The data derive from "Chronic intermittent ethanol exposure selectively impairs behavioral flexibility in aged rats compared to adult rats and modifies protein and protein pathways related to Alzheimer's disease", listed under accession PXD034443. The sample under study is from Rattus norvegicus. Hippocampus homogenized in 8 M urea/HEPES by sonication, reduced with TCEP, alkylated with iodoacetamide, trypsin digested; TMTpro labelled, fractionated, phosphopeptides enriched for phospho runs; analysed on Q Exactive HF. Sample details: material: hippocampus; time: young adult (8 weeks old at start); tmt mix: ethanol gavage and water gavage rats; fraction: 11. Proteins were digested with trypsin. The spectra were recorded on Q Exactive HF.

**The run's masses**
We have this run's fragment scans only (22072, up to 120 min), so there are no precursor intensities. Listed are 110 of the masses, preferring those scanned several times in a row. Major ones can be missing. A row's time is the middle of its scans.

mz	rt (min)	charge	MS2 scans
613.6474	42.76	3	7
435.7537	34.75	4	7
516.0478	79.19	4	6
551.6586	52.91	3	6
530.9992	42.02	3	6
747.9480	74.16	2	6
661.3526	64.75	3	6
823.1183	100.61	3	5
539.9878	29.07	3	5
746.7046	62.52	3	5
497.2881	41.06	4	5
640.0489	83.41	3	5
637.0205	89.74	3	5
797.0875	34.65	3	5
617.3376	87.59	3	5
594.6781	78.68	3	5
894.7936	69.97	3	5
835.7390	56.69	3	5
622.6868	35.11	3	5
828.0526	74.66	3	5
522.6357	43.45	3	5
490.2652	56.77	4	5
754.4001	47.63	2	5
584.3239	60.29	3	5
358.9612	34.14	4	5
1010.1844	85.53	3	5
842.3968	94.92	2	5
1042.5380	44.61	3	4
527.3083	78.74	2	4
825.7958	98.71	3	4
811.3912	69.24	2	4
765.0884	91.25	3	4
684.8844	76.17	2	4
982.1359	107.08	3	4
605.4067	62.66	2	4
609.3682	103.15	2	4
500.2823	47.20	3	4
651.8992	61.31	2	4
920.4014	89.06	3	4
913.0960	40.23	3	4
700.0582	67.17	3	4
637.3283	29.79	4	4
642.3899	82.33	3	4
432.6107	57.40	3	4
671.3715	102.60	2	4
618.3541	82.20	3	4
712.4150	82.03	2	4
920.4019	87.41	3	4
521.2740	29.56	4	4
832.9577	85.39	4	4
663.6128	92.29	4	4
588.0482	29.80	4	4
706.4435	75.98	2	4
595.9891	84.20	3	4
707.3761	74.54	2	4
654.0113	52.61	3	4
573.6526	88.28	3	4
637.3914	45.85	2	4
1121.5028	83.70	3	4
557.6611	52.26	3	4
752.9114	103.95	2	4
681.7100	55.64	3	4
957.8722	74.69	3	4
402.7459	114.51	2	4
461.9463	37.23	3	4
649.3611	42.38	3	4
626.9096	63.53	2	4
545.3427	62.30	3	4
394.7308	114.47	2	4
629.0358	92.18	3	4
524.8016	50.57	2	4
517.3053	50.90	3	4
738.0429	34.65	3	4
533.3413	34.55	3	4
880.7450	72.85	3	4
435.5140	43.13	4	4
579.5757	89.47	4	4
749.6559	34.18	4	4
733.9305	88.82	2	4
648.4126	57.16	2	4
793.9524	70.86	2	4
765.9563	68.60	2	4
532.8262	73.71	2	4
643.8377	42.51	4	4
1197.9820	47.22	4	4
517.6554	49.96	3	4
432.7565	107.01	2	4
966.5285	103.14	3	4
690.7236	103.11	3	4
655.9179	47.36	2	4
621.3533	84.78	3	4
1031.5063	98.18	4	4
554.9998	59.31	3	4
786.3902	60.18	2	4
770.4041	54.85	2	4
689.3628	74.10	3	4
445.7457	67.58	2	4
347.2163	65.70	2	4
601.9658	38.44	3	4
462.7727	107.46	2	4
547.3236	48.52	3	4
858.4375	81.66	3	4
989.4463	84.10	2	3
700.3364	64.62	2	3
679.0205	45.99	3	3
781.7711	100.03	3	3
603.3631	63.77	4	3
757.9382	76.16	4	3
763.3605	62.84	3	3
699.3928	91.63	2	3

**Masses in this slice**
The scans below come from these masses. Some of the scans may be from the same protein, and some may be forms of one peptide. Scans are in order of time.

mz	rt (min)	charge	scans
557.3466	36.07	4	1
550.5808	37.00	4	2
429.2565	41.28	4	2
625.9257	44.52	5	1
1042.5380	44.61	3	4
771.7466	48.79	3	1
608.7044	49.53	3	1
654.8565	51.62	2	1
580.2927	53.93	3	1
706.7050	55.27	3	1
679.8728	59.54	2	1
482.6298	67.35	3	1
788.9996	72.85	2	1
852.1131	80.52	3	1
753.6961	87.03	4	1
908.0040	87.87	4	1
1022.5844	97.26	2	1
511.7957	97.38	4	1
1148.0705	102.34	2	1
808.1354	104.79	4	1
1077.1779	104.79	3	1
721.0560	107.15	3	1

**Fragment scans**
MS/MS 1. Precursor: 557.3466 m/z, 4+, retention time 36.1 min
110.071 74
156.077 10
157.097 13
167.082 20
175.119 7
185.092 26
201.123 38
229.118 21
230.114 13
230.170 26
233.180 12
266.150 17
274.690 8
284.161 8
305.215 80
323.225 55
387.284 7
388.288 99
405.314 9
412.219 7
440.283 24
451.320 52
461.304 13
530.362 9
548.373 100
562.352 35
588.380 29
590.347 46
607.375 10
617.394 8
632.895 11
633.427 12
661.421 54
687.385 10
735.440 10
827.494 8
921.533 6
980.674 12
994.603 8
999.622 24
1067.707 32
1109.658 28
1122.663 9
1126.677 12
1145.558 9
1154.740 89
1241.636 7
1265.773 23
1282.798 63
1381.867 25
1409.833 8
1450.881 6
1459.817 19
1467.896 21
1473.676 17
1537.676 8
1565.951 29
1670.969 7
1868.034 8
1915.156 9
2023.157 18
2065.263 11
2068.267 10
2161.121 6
Putative peptide: VEK[TMTpro]PSVQSSK[TMTpro]PK[TMTpro], near certain, 99%
Source protein: Microtubule-associated protein 6 (Map6, Q63560)
Ions assigned:
157.097  internal PS-CO
167.082  internal PS-H2O
185.092  internal PS
201.123  a2
229.118  b2
266.150  internal PSV-H2O
274.690  y2^2+
284.161  internal PSV
305.215  whole tag
412.219  internal PSVQ
451.320  y1
530.362  y2-H2O
548.373  y2
562.352  internal EK[TMTpro]
607.375  internal SSK[TMTpro]
617.394  internal K[TMTpro]PS
632.895  y6-H2O^2+
633.427  a3
661.421  b3
827.494  b5-H2O
980.674  y3
999.622  y10^2+
1067.707  y4
1154.740  y5
1265.773  y6-NH3
1282.798  y6
1381.867  y7
1450.881  y8-H2O
1565.951  y9

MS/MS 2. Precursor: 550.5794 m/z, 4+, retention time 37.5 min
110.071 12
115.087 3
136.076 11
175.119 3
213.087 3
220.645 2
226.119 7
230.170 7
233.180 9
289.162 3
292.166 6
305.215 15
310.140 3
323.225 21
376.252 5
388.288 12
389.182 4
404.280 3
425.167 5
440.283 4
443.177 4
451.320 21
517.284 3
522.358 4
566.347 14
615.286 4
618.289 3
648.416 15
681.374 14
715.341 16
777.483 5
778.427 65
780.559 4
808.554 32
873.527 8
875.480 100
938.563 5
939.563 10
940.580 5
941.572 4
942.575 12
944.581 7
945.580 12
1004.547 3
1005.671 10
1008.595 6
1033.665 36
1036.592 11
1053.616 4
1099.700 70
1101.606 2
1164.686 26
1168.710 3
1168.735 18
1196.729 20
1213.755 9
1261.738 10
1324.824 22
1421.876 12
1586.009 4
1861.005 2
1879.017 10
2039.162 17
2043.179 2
Putative peptide: AK[TMTpro]PQYK[TMTpro]PPDDK[TMTpro], near certain, 99%
Source protein: Microtubule-associated protein 6 (Map6, Q63560)
Ions assigned:
136.076  immonium Y
305.215  whole tag
310.140  internal PPD
389.182  internal PQY
425.167  internal PPDD
451.320  y1
566.347  y2
681.374  y3
778.427  y4
875.480  y5
1324.824  b6
1421.876  b7

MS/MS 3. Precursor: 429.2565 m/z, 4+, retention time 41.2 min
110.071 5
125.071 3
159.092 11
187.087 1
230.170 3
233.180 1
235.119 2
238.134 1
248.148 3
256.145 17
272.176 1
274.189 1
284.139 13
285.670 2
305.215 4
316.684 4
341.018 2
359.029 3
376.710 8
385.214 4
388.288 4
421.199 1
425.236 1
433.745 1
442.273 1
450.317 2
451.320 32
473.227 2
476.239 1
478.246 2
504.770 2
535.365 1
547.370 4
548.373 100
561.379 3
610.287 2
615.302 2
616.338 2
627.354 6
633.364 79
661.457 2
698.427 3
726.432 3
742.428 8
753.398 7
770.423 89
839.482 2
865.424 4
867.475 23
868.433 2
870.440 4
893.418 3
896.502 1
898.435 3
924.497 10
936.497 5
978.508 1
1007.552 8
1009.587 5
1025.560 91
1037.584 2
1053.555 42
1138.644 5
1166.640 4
Putative peptide: [TMTpro]-RGDHPWIPK[TMTpro], near certain, 99%
Source protein: Microtubule-associated protein 6 (Map6, Q63560)
Ions assigned:
110.071  immonium H
159.092  immonium W
235.119  internal HP
256.145  internal PW-CO
284.139  internal PW
305.215  whole tag
376.710  b4-H2O^2+
421.199  internal HPW
425.236  b5-H2O^2+
451.320  y1
548.373  y2
616.338  b3-NH3
627.354  y8^2+
633.364  b3
661.457  y3
742.428  a4
753.398  b4-NH3
770.423  b4
839.482  a5
867.475  b5
1025.560  a6
1053.555  b6
1138.644  a7
1166.640  b7

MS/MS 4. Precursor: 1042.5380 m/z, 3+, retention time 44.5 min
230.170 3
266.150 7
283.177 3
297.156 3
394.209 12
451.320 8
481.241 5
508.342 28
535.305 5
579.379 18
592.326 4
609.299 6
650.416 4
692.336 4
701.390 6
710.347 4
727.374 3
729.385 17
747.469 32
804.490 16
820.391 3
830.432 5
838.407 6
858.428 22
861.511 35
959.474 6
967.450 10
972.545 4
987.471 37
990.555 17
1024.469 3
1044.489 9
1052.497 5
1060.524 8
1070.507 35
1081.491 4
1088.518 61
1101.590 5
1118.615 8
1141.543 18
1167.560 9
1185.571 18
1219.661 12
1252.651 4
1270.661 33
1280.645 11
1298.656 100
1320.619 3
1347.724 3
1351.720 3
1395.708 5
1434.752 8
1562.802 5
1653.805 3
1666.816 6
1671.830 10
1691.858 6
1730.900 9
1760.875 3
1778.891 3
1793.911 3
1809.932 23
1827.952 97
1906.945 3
Putative peptide: [TMTpro]-TEGHEETPLPPAQSQTQEGGPAAGK[TMTpro], near certain, 99%
Source protein: Microtubule-associated protein 6 (Map6, Q63560)
Ions assigned:
266.150  internal PPA
297.156  internal PAQ
394.209  internal PPAQ
451.320  y1
481.241  internal PPAQS
508.342  y2
535.305  b2
579.379  y3
592.326  b3
609.299  internal PPAQSQ
650.416  y4
701.390  a4
729.385  b4
747.469  y5
804.490  y6
830.432  a5
858.428  b5
861.511  y7
959.474  a6
972.545  y8-H2O
987.471  b6
990.555  y8
1060.524  a7
1070.507  b7-H2O
1088.518  b7
1101.590  y9-NH3
1118.615  y9
1167.560  b8-H2O
1185.571  b8
1219.661  y10
1270.661  a9
1280.645  b9-H2O
1298.656  b9
1347.724  y11
1395.708  b10
1434.752  y12
1562.802  y13
1691.858  b13
1730.900  y15
1760.875  b14-H2O
1778.891  b14
1809.932  y16-H2O
1827.952  y16
1906.945  b15

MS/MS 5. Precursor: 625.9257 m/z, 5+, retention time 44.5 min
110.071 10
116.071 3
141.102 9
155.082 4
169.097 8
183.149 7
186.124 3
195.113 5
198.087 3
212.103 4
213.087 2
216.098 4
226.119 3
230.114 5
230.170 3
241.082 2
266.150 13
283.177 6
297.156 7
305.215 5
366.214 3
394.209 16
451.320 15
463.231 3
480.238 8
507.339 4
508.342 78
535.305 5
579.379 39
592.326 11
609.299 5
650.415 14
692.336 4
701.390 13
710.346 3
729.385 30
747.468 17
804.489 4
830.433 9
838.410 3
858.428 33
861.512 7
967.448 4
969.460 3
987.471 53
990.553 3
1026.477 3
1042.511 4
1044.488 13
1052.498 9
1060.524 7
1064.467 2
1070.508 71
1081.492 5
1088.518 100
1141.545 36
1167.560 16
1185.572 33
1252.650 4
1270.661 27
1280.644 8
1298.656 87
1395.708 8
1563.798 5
The same neutral mass as scan 4, in a different charge state and at about the same time. The peaks in common include scan 4's y1, y2, y3, y4, y5, y6, y7 and y8.
Putative peptide: [TMTpro]-TEGHEETPLPPAQSQTQEGGPAAGK[TMTpro], near certain, 99%
Source protein: Microtubule-associated protein 6 (Map6, Q63560)
Ions assigned:
110.071  immonium H
141.102  internal PA-CO
155.082  internal GP
169.097  internal PA
195.113  internal PP
198.087  internal QS-H2O
212.103  internal GGP
216.098  internal QS
226.119  internal GPA
230.114  internal QT
266.150  internal PPA
297.156  internal PAQ
305.215  whole tag
394.209  internal PPAQ
451.320  y1
508.342  y2
535.305  b2
579.379  y3
592.326  b3
609.299  internal PPAQSQ
650.415  y4
701.390  a4
729.385  b4
747.468  y5
804.489  y6
830.433  a5
858.428  b5
861.512  y7
969.460  b6-H2O
987.471  b6
990.553  y8
1060.524  a7
1070.508  b7-H2O
1088.518  b7
1167.560  b8-H2O
1185.572  b8
1270.661  a9
1280.644  b9-H2O
1298.656  b9
1395.708  b10
1563.798  b12

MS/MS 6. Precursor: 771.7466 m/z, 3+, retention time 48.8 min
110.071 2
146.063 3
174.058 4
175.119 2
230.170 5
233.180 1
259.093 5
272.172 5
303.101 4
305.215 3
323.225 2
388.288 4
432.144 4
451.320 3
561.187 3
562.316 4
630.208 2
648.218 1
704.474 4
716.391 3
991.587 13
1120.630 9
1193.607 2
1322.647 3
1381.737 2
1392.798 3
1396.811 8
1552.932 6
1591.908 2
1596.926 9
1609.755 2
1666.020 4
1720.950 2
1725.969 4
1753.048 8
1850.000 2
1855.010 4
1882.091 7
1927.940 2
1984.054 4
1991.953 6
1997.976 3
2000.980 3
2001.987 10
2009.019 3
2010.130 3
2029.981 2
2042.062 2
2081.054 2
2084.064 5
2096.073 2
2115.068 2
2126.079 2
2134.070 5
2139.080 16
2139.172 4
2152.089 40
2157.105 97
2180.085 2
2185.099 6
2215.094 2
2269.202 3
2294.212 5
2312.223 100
Putative peptide: [Acetyl]-MEEESIK[TMTpro]EGTEK[TMTpro]PR, near certain, 99%
Source protein: Pleckstrin homology domain containing O2 (Plekho2, D3Z9K4)
Ions assigned:
146.063  a1
174.058  b1
175.119  y1
272.172  y2
303.101  b2
305.215  whole tag
432.144  b3
561.187  b4
630.208  b5-H2O
648.218  b5
704.474  y3
991.587  y6
1120.630  y7
1193.607  b7
1322.647  b8
1552.932  y8
1609.755  b11
1666.020  y9
1753.048  y10
1882.091  y11
2042.062  b12

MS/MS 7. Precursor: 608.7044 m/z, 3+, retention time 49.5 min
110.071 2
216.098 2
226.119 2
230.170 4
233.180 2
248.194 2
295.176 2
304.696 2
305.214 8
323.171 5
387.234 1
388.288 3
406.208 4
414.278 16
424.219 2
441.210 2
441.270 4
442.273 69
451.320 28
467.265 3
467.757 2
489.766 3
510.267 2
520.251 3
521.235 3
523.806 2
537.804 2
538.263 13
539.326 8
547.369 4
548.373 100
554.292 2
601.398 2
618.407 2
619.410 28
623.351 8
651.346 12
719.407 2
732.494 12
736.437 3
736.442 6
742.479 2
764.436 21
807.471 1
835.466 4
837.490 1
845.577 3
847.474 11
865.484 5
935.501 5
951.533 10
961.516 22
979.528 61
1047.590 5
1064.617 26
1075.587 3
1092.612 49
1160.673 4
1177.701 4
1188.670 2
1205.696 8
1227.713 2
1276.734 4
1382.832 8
Putative peptide: [TMTpro]-HPPQTNLLAPK[TMTpro], near certain, 99%
Source protein: Protein-tyrosine kinase 2-beta (Ptk2b, P70600)
Ions assigned:
110.071  immonium H
216.098  internal TN
226.119  internal PQ
305.214  whole tag
323.171  internal PPQ
414.278  a1
424.219  internal PPQT
441.210  internal PQTN
442.273  b1
451.320  y1
537.804  b7-H2O^2+
538.263  internal PPQTN
539.326  b2
548.373  y2
554.292  internal PQTNL
601.398  y3-H2O
619.410  y3
651.346  internal PPQTNL
732.494  y4
736.442  a4
764.436  b4
837.490  a5
845.577  y5
847.474  b5-H2O
865.484  b5
951.533  a6
961.516  b6-H2O
979.528  b6
1064.617  a7
1075.587  b7-NH3
1092.612  b7
1177.701  a8
1188.670  b8-NH3
1205.696  b8
1276.734  b9
1382.832  y10

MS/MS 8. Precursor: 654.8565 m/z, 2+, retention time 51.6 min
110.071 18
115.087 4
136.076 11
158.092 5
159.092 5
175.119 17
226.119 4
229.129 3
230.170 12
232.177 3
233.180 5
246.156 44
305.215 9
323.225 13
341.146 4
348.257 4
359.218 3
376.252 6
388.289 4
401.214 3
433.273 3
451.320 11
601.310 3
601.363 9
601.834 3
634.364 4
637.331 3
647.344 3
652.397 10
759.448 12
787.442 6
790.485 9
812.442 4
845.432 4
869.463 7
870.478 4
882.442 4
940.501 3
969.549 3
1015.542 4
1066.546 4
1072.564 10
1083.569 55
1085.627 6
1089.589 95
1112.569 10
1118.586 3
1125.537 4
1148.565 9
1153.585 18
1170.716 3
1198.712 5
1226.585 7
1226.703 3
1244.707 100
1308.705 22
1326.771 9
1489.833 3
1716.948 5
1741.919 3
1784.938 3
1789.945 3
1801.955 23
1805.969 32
Putative peptide: [TMTpro]-AGPAWM[Oxidation]VTR, very likely, 90%
Source protein: Microtubule-associated protein 6 (Map6, Q63560)
Ions assigned:
158.092  y1-NH3
159.092  immonium W
175.119  y1
305.215  whole tag
348.257  a1
376.252  b1
433.273  b2
601.363  b4
759.448  a5
787.442  b5
812.442  y7-CH4SO
869.463  y8-CH4SO
870.478  b6-CH4SO
969.549  b7-CH4SO
1015.542  b7-H2O
1308.705  p

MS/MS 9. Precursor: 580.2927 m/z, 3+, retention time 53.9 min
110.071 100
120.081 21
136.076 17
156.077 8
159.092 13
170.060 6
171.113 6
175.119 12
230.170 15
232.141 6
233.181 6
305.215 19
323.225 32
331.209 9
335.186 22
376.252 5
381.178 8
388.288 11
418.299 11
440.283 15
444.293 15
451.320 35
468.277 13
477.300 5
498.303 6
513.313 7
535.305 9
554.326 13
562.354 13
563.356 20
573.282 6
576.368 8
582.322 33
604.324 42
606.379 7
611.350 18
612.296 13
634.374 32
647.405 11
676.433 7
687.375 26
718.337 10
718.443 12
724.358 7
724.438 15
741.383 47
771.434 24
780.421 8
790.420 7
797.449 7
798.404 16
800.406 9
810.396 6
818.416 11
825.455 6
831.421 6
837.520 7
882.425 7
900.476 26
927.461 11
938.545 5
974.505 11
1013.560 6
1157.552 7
Putative peptide: [TMTpro]-YNPTW[Dioxidation]HC[Carbamidomethyl]IVGR, very likely, 85%
Source protein: Dynein light chain 1, cytoplasmic (Dynll1, P63170) (or a close relative)
Ions assigned:
110.071  immonium H
136.076  immonium Y
159.092  immonium W
175.119  y1
232.141  y2
305.215  whole tag
331.209  y3
440.283  a1
444.293  y4
468.277  b1
554.326  a2
582.322  b2
604.324  y5
724.358  y6-NH3
741.383  y6
780.421  b4
1157.552  y9

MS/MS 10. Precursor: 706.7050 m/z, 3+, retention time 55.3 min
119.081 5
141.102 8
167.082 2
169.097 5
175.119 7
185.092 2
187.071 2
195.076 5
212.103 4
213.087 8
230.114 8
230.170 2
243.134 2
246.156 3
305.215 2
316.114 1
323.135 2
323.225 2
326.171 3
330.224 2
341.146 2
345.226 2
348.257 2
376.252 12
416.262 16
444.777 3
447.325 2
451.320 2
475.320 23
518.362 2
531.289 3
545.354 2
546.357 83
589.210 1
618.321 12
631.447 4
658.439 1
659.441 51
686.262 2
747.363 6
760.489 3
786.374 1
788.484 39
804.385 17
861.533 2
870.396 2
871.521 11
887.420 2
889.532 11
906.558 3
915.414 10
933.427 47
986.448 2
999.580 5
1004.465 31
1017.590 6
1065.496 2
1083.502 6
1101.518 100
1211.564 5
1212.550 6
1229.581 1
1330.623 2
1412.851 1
Putative peptide: [TMTpro]-AVAIETQPAQ[Deamidated]GESDAVAR, near certain, 99%
Source protein: Microtubule-associated protein 6 (Map6, Q63560)
Ions assigned:
141.102  internal PA-CO
169.097  internal PA
175.119  y1
187.071  internal Q[Deamidated]G
212.103  internal TQ-H2O
230.114  internal TQ
243.134  internal IE
246.156  y2
305.215  whole tag
316.114  internal Q[Deamidated]GE
345.226  y3
348.257  a1
376.252  b1
416.262  y4
447.325  a2
475.320  b2
518.362  a3
531.289  y5
546.357  b3
618.321  y6
631.447  a4
659.441  b4
747.363  y7
760.489  a5
786.374  y8-H2O
788.484  b5
804.385  y8
861.533  a6
871.521  b6-H2O
889.532  b6
915.414  y9-H2O
933.427  y9
986.448  y10-H2O
999.580  b7-H2O
1004.465  y10
1017.590  b7
1083.502  y11-H2O
1101.518  y11
1211.564  y12-H2O
1212.550  y12-NH3
1229.581  y12
1330.623  y13

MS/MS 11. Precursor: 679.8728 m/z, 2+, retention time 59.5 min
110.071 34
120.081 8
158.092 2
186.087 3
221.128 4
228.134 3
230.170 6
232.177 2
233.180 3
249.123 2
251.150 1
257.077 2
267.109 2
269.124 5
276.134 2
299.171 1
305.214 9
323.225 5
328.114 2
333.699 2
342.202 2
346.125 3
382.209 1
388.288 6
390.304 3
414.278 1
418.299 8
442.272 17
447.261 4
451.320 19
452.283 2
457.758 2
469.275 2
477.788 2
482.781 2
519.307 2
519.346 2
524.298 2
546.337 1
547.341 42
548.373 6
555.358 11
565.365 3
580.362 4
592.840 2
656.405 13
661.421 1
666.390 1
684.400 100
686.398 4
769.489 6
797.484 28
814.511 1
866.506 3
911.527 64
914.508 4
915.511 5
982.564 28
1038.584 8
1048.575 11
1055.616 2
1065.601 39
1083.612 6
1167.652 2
Putative peptide: no peptide assigned

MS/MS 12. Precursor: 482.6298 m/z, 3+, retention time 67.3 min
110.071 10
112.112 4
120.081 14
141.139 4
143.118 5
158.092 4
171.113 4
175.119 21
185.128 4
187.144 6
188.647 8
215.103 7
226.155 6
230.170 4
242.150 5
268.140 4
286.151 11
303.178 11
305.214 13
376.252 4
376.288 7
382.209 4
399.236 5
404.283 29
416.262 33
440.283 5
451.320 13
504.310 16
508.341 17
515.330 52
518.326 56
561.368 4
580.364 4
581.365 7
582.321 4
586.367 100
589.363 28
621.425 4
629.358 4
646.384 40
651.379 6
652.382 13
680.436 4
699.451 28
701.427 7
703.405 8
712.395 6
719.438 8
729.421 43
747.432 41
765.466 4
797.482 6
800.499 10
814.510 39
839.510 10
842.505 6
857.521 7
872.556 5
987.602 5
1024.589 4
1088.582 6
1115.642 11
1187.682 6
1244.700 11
Putative peptide: [TMTpro]-VNAGTLAVLQR, near certain, 99%
Source protein: von Willebrand factor A domain-containing protein 8 (Vwa8, A0A0G2K3W1)
Ions assigned:
143.118  internal AV-CO
158.092  y1-NH3
171.113  internal AV
175.119  y1
185.128  internal LA
242.150  internal LQ
286.151  y2-NH3
303.178  y2
305.214  whole tag
376.288  a1
399.236  y3-NH3
404.283  b1
416.262  y3
515.330  y4
518.326  b2
561.368  a3
586.367  y5
589.363  b3
629.358  b4-NH3
646.384  b4
699.451  y6
719.438  a5
729.421  b5-H2O
747.432  b5
800.499  y7
839.510  y8-H2O
842.505  b6-H2O
857.521  y8
1024.589  y10-H2O

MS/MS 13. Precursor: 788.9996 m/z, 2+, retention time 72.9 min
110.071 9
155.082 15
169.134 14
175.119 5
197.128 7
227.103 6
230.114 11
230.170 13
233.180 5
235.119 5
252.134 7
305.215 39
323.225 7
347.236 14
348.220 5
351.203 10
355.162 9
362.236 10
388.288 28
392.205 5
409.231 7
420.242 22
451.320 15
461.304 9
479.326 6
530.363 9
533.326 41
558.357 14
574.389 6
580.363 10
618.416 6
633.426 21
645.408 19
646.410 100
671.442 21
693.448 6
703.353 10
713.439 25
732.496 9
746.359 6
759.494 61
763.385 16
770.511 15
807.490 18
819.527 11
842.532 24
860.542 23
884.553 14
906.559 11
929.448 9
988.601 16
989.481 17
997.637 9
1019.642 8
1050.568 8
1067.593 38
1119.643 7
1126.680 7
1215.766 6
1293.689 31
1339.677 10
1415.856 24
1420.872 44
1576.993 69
Putative peptide: [TMTpro]-GPVLVNIEK[TMTpro], near certain, 99%
Source protein: von Willebrand factor A domain-containing protein 8 (Vwa8, A0A0G2K3W1)
Ions assigned:
305.215  whole tag
362.236  b1
451.320  y1
530.363  a3
558.357  b3
580.363  y2
671.442  b4
693.448  y3
770.511  b5
807.490  y4
884.553  b6
906.559  y5
997.637  b7
1019.642  y6
1126.680  b8
1215.766  y8
1576.993  p

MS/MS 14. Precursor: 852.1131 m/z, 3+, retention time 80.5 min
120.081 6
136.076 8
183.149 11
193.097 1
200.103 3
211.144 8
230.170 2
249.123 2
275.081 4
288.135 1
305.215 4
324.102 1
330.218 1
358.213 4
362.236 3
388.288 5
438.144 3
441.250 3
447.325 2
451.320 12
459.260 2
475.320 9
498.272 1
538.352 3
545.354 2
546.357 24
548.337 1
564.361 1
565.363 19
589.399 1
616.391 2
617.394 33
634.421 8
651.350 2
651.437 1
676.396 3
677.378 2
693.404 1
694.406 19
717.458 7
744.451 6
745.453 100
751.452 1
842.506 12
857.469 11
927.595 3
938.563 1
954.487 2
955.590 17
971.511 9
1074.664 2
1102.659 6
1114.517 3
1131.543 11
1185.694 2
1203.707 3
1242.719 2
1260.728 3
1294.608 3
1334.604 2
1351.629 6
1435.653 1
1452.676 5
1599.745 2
Putative peptide: [TMTpro]-GIAAQPLFTGYC[Carbamidomethyl]NYENK[TMTpro], near certain, 99%
Source protein: Beta-hexosaminidase subunit beta (Hexb, Q6AXR4)
Ions assigned:
120.081  immonium F
136.076  immonium Y
183.149  internal PL-CO
200.103  internal AQ
211.144  internal PL
249.123  internal FT
275.081  internal C[Carbamidomethyl]N
305.215  whole tag
324.102  internal YC[Carbamidomethyl]
358.213  internal PLF
362.236  b1
438.144  internal YC[Carbamidomethyl]N
447.325  a2
451.320  y1
459.260  internal PLFT
475.320  b2
546.357  b3
548.337  y2-NH3
565.363  y2
589.399  a4
617.394  b4
676.396  y3-H2O
677.378  y3-NH3
694.406  y3
717.458  a5
745.453  b5
842.506  b6
857.469  y4
927.595  a7
938.563  b7-NH3
954.487  y5-NH3
955.590  b7
971.511  y5
1074.664  a8
1102.659  b8
1114.517  y6-NH3
1131.543  y6
1185.694  b9-H2O
1203.707  b9
1242.719  b10-H2O
1260.728  b10
1294.608  y7
1334.604  y8-NH3
1351.629  y8
1435.653  y9-NH3
1452.676  y9
1599.745  y10

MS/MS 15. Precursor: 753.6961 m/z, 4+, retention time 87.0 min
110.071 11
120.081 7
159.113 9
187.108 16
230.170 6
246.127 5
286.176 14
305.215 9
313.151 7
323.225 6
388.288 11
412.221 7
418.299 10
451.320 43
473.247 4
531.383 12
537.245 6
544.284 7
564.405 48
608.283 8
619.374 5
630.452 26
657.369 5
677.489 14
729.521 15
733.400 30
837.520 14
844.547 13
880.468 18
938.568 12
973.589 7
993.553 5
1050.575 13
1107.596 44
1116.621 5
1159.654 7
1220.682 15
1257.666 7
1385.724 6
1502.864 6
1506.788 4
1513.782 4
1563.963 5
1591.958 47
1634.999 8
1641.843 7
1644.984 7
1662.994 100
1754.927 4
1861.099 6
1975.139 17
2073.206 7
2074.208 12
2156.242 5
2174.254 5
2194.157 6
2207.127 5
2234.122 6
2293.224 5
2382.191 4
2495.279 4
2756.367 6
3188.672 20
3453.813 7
Putative peptide: [TMTpro]-ILVVDEADK[TMTpro]APTNVTC[Carbamidomethyl]ILK[TMTpro], near certain, 99%
Source protein: von Willebrand factor A domain-containing protein 8 (Vwa8, A0A0G2K3W1)
Ions assigned:
305.215  whole tag
313.151  internal PTN
412.221  internal PTNV
418.299  b1
451.320  y1
531.383  b2
564.405  y2
619.374  internal ADK[TMTpro]
630.452  b3
677.489  y3
729.521  b4
837.520  y4
844.547  b5
938.568  y5
973.589  b6
1159.654  b8
1563.963  a9
1591.958  b9
1634.999  a10
1644.984  b10-H2O
1662.994  b10
1861.099  b12
1975.139  b13
2074.208  b14

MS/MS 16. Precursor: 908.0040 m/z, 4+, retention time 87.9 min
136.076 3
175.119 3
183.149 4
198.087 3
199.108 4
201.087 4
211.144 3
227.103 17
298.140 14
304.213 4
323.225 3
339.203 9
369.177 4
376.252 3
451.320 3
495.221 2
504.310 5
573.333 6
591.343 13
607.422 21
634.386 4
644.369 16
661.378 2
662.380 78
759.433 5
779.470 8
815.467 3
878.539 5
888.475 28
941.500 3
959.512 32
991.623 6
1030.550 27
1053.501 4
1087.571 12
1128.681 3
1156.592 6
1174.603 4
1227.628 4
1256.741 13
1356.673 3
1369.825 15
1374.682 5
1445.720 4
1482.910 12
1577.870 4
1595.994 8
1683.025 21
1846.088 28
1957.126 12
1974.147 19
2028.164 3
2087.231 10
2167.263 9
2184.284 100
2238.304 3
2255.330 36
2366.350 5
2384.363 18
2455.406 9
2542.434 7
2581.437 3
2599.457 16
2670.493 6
Putative peptide: [TMTpro]-AGASAPEAAGSAEAPLQYSLLLQHLVGDK[TMTpro]R, near certain, 99%
Source protein: Mitochondrial import inner membrane translocase subunit Tim22 (Timm22, Q9JKW1)
Ions assigned:
136.076  immonium Y
175.119  y1
183.149  internal PL-CO
199.108  internal PE-CO
201.087  internal EA
211.144  internal PL
227.103  internal PE
298.140  internal APE
304.213  y2^2+
339.203  internal PLQ
369.177  internal APEA
376.252  b1
504.310  b3
573.333  b4-H2O
591.343  b4
607.422  y2
634.386  a5
644.369  b5-H2O
662.380  b5
759.433  b6
779.470  y4
878.539  y5
888.475  b7
941.500  b8-H2O
959.512  b8
991.623  y6
1030.550  b9
1087.571  b10
1128.681  y7
1156.592  b11-H2O
1174.603  b11
1227.628  b12-H2O
1256.741  y8
1356.673  b13-H2O
1369.825  y9
1374.682  b13
1445.720  b14
1482.910  y10
1595.994  y11
1683.025  y12
1846.088  y13
1957.126  y14-NH3
1974.147  y14
2087.231  y15
2167.263  y16-NH3
2184.284  y16
2238.304  y17-NH3
2255.330  y17
2366.350  y18-H2O
2384.363  y18
2455.406  y19
2542.434  y20
2581.437  y21-H2O
2599.457  y21
2670.493  y22

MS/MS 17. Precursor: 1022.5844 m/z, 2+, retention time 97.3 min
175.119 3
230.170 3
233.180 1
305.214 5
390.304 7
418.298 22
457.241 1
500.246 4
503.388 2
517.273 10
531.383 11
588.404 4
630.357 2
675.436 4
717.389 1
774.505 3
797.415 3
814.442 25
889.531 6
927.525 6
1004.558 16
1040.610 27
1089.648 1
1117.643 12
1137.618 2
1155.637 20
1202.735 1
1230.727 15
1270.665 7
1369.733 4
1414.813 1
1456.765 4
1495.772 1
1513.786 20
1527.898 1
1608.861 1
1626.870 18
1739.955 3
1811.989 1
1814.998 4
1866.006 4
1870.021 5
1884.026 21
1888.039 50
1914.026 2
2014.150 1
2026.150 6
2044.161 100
Putative peptide: [TMTpro]-LIGSVDDLLPSLPASSR, near certain, 99%
Source protein: Protein-tyrosine kinase 2-beta (Ptk2b, P70600)
Ions assigned:
175.119  y1
305.214  whole tag
390.304  a1
418.298  b1
500.246  y5-NH3
503.388  a2
517.273  y5
531.383  b2
588.404  b3
630.357  y6
675.436  b4
717.389  y7
774.505  b5
797.415  y8-NH3
814.442  y8
889.531  b6
927.525  y9
1004.558  b7
1040.610  y10
1089.648  a8
1117.643  b8
1137.618  y11-H2O
1155.637  y11
1202.735  a9
1230.727  b9
1270.665  y12
1369.733  y13
1414.813  b11
1456.765  y14
1495.772  y15-H2O
1513.786  y15
1527.898  b12
1608.861  y16-H2O
1626.870  y16
2044.161  p

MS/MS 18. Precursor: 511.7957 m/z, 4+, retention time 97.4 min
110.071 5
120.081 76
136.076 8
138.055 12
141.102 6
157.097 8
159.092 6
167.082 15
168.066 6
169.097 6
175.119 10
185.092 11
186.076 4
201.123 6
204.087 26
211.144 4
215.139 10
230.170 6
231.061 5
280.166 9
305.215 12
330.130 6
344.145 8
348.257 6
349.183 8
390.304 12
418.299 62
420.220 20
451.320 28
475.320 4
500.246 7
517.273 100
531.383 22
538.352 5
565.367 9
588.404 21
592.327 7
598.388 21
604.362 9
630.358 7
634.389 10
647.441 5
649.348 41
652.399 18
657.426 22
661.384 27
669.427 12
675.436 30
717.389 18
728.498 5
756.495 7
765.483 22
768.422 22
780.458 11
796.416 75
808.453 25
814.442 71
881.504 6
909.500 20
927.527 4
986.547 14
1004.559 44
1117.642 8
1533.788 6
The same neutral mass as scan 17, at another charge and at about the same time. The peaks in common include that scan's b7, b8, y1, y5, y6, y7, y8 and y9.
Putative peptide: [TMTpro]-LIGSVDDLLPSLPASSR, near certain, 99%
Source protein: Protein-tyrosine kinase 2-beta (Ptk2b, P70600)
Ions assigned:
141.102  internal PA-CO
157.097  internal PS-CO
167.082  internal PS-H2O
169.097  internal PA
175.119  y1
185.092  internal PS
201.123  internal SL
211.144  internal LP
231.061  internal DD
305.215  whole tag
330.130  internal VDD
344.145  internal DDL
349.183  y3
390.304  a1
418.299  b1
420.220  y4
500.246  y5-NH3
517.273  y5
531.383  b2
588.404  b3
630.358  y6
647.441  a4
657.426  b4-H2O
675.436  b4
717.389  y7
756.495  b5-H2O
814.442  y8
927.527  y9
986.547  b7-H2O
1004.559  b7
1117.642  b8

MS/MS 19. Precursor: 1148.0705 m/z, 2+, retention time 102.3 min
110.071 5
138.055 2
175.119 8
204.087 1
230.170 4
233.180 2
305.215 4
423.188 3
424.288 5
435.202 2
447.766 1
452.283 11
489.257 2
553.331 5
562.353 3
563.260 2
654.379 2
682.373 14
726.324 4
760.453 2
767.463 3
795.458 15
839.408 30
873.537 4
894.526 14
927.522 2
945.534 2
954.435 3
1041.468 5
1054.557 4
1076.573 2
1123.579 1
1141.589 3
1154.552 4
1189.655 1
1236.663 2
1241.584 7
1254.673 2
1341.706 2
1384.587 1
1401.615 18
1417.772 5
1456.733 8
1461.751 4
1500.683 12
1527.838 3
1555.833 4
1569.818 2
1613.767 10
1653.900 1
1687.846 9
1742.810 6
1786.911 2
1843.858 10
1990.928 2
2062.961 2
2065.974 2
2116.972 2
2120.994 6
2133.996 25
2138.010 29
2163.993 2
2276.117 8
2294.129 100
Putative peptide: [TMTpro]-FTELVC[Carbamidomethyl]SLSDIYQMER, near certain, 99%
Source protein: Protein-tyrosine kinase 2-beta (Ptk2b, P70600)
Ions assigned:
175.119  y1
305.215  whole tag
424.288  a1
435.202  y3
452.283  b1
553.331  b2
563.260  y4
654.379  a3
682.373  b3
726.324  y5
767.463  a4
795.458  b4
839.408  y6
894.526  b5
954.435  y7
1041.468  y8
1054.557  b6
1123.579  b7-H2O
1141.589  b7
1154.552  y9
1236.663  b8-H2O
1241.584  y10
1254.673  b8
1341.706  b9
1384.587  y11-NH3
1401.615  y11
1456.733  b10
1500.683  y12
1569.818  b11
1613.767  y13
1742.810  y14
1843.858  y15

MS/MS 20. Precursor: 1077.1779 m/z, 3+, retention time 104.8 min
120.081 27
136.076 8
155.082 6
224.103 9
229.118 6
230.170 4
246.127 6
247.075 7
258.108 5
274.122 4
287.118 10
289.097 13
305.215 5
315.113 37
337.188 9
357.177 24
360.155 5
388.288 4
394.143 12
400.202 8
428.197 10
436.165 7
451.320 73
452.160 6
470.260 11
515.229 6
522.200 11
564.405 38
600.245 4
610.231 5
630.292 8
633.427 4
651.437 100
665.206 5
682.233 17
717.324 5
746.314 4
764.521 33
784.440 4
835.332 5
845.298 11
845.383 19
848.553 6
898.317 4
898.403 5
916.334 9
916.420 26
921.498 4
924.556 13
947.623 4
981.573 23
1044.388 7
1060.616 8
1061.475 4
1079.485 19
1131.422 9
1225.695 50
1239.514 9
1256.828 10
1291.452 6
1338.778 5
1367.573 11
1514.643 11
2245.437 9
Putative peptide: VEQLC[Carbamidomethyl]SGAAYC[Carbamidomethyl]QFMDMLFPGC[Carbamidomethyl]ISLK[TMTpro], near certain, 99%
Source protein: Microtubule-associated protein RP/EB family member 2 (Mapre2, Q3B8Q0)
Ions assigned:
120.081  immonium F
136.076  immonium Y
155.082  internal PG
229.118  b2
246.127  internal LC[Carbamidomethyl]-CO
247.075  internal MD
258.108  internal EQ
274.122  internal LC[Carbamidomethyl]
289.097  internal C[Carbamidomethyl]Q
305.215  whole tag
315.113  internal PGC[Carbamidomethyl]
357.177  b3
394.143  internal FMD
428.197  internal PGC[Carbamidomethyl]I
436.165  internal C[Carbamidomethyl]QF
451.320  y1
452.160  internal YC[Carbamidomethyl]Q
470.260  b4
515.229  internal PGC[Carbamidomethyl]IS
522.200  internal QFMD
564.405  y2
630.292  b5
633.427  y3-H2O
651.437  y3
717.324  b6
764.521  y4
845.383  b8
898.403  b9-H2O
916.420  b9
924.556  y5
981.573  y6
1060.616  y7-H2O
1061.475  b10-H2O
1079.485  b10
1225.695  y8
1239.514  b11
1338.778  y9
1367.573  b12
1514.643  b13

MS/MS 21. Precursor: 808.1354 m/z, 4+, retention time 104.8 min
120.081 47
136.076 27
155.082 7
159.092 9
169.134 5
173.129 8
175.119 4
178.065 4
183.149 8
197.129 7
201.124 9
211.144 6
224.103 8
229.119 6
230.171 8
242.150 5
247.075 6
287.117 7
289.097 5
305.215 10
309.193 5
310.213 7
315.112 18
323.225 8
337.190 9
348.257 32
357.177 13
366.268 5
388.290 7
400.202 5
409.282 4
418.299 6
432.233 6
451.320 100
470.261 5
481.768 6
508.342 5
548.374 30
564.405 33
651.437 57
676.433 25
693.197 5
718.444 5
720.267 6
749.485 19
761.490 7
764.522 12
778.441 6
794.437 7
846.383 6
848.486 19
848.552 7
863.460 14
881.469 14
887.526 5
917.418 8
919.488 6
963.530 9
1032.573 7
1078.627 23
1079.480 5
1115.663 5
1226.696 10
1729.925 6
The same neutral mass as scan 20, in a different charge state and at about the same time. Recurring here: that scan's b2, b3, b4, b10, y1, y2, y3 and y4.
Putative peptide: VEQLC[Carbamidomethyl]SGAAYC[Carbamidomethyl]QFMDMLFPGC[Carbamidomethyl]ISLK[TMTpro], very likely, 90%
Source protein: Microtubule-associated protein RP/EB family member 2 (Mapre2, Q3B8Q0)
Ions assigned:
120.081  immonium F
136.076  immonium Y
155.082  internal PG
201.124  a2
229.119  b2
242.150  internal QL
247.075  internal MD
289.097  internal C[Carbamidomethyl]Q
305.215  whole tag
315.112  internal PGC[Carbamidomethyl]
357.177  b3
451.320  y1
470.261  b4
564.405  y2
651.437  y3
764.522  y4
1078.627  y7
1079.480  b10

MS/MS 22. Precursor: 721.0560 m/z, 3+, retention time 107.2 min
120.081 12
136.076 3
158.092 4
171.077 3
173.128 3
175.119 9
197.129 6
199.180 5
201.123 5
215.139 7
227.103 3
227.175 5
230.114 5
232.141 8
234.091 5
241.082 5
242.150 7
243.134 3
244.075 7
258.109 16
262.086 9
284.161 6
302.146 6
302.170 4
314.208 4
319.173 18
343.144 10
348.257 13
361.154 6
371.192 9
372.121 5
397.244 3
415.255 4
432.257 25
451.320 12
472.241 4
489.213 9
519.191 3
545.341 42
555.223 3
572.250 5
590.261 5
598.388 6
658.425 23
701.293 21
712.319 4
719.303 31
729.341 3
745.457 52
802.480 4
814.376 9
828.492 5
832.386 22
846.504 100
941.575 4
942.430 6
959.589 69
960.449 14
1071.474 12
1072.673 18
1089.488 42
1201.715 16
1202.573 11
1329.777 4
Putative peptide: C[Carbamidomethyl]TVQTEIQEIITSILLSGR, near certain, 99%
Source protein: Protein-tyrosine kinase 2-beta (Ptk2b, P70600)
Ions assigned:
158.092  y1-NH3
173.128  internal TV-CO
175.119  y1
197.129  internal IT-H2O
199.180  internal II-CO
201.123  internal TV
215.139  internal IT
227.175  internal II
230.114  internal QT
232.141  y2
234.091  a2
242.150  internal IQ
243.134  internal EI
244.075  b2-H2O
258.109  internal QE
262.086  b2
284.161  internal ITS-H2O
302.146  y3-NH3
302.170  internal ITS
314.208  internal SIL
319.173  y3
343.144  b3-H2O
361.154  b3
371.192  internal EIQ
415.255  internal IITS
432.257  y4
472.241  internal QTEI
489.213  b4
545.341  y5
572.250  b5-H2O
590.261  b5
658.425  y6
701.293  b6-H2O
719.303  b6
745.457  y7
814.376  b7-H2O
828.492  y8-H2O
832.386  b7
846.504  y8
941.575  y9-H2O
942.430  b8-H2O
959.589  y9
960.449  b8
1071.474  b9-H2O
1072.673  y10
1089.488  b9
1201.715  y11
1202.573  b10
1329.777  y12

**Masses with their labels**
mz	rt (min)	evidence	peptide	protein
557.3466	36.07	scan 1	VEK[TMTpro]PSVQSSK[TMTpro]PK[TMTpro]	Map6
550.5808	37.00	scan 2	AK[TMTpro]PQYK[TMTpro]PPDDK[TMTpro]	Map6
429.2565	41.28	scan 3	[TMTpro]-RGDHPWIPK[TMTpro]	Map6
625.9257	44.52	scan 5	[TMTpro]-TEGHEETPLPPAQSQTQEGGPAAGK[TMTpro]	Map6
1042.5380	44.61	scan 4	[TMTpro]-TEGHEETPLPPAQSQTQEGGPAAGK[TMTpro]	Map6
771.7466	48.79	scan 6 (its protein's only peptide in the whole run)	[Acetyl]-MEEESIK[TMTpro]EGTEK[TMTpro]PR	Plekho2 (rests on one peptide)
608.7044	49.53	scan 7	[TMTpro]-HPPQTNLLAPK[TMTpro]	Ptk2b
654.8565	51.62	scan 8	[TMTpro]-AGPAWM[Oxidation]VTR	Map6
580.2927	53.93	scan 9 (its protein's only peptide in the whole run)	[TMTpro]-YNPTW[Dioxidation]HC[Carbamidomethyl]IVGR	Dynll1 (or a close relative) (rests on one peptide)
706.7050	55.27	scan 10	[TMTpro]-AVAIETQPAQ[Deamidated]GESDAVAR	Map6
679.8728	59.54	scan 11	unlabelled	-
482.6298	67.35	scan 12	[TMTpro]-VNAGTLAVLQR	Vwa8
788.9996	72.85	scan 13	[TMTpro]-GPVLVNIEK[TMTpro]	Vwa8
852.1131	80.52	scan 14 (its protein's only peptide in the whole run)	[TMTpro]-GIAAQPLFTGYC[Carbamidomethyl]NYENK[TMTpro]	Hexb (rests on one peptide)
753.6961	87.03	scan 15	[TMTpro]-ILVVDEADK[TMTpro]APTNVTC[Carbamidomethyl]ILK[TMTpro]	Vwa8
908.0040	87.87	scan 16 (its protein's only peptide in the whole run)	[TMTpro]-AGASAPEAAGSAEAPLQYSLLLQHLVGDK[TMTpro]R	Timm22 (rests on one peptide)
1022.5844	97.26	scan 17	[TMTpro]-LIGSVDDLLPSLPASSR	Ptk2b
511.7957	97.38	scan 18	[TMTpro]-LIGSVDDLLPSLPASSR	Ptk2b
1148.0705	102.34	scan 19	[TMTpro]-FTELVC[Carbamidomethyl]SLSDIYQMER	Ptk2b
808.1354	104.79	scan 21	VEQLC[Carbamidomethyl]SGAAYC[Carbamidomethyl]QFMDMLFPGC[Carbamidomethyl]ISLK[TMTpro]	Mapre2
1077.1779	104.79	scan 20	VEQLC[Carbamidomethyl]SGAAYC[Carbamidomethyl]QFMDMLFPGC[Carbamidomethyl]ISLK[TMTpro]	Mapre2
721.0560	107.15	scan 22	C[Carbamidomethyl]TVQTEIQEIITSILLSGR	Ptk2b

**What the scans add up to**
- Scans 1, 2, 3, 4, 5, 8 and 10: 6 peptides of Microtubule-associated protein 6 (Map6, Q63560). These scans cover residues 60-77, 166-174, 239-247, 340-364, 494-504 and 549-560 of its 952 residues.
- Scans 7, 17, 18, 19 and 22: 4 peptides of Protein-tyrosine kinase 2-beta (Ptk2b, P70600). These scans cover residues 61-79, 672-687, 724-734 and 920-936 of its 1009 residues.
- Scans 12, 13 and 15: 3 peptides of von Willebrand factor A domain-containing protein 8 (Vwa8, A0A0G2K3W1). These scans cover residues 518-528, 842-860 and 1075-1083 of its 1905 residues.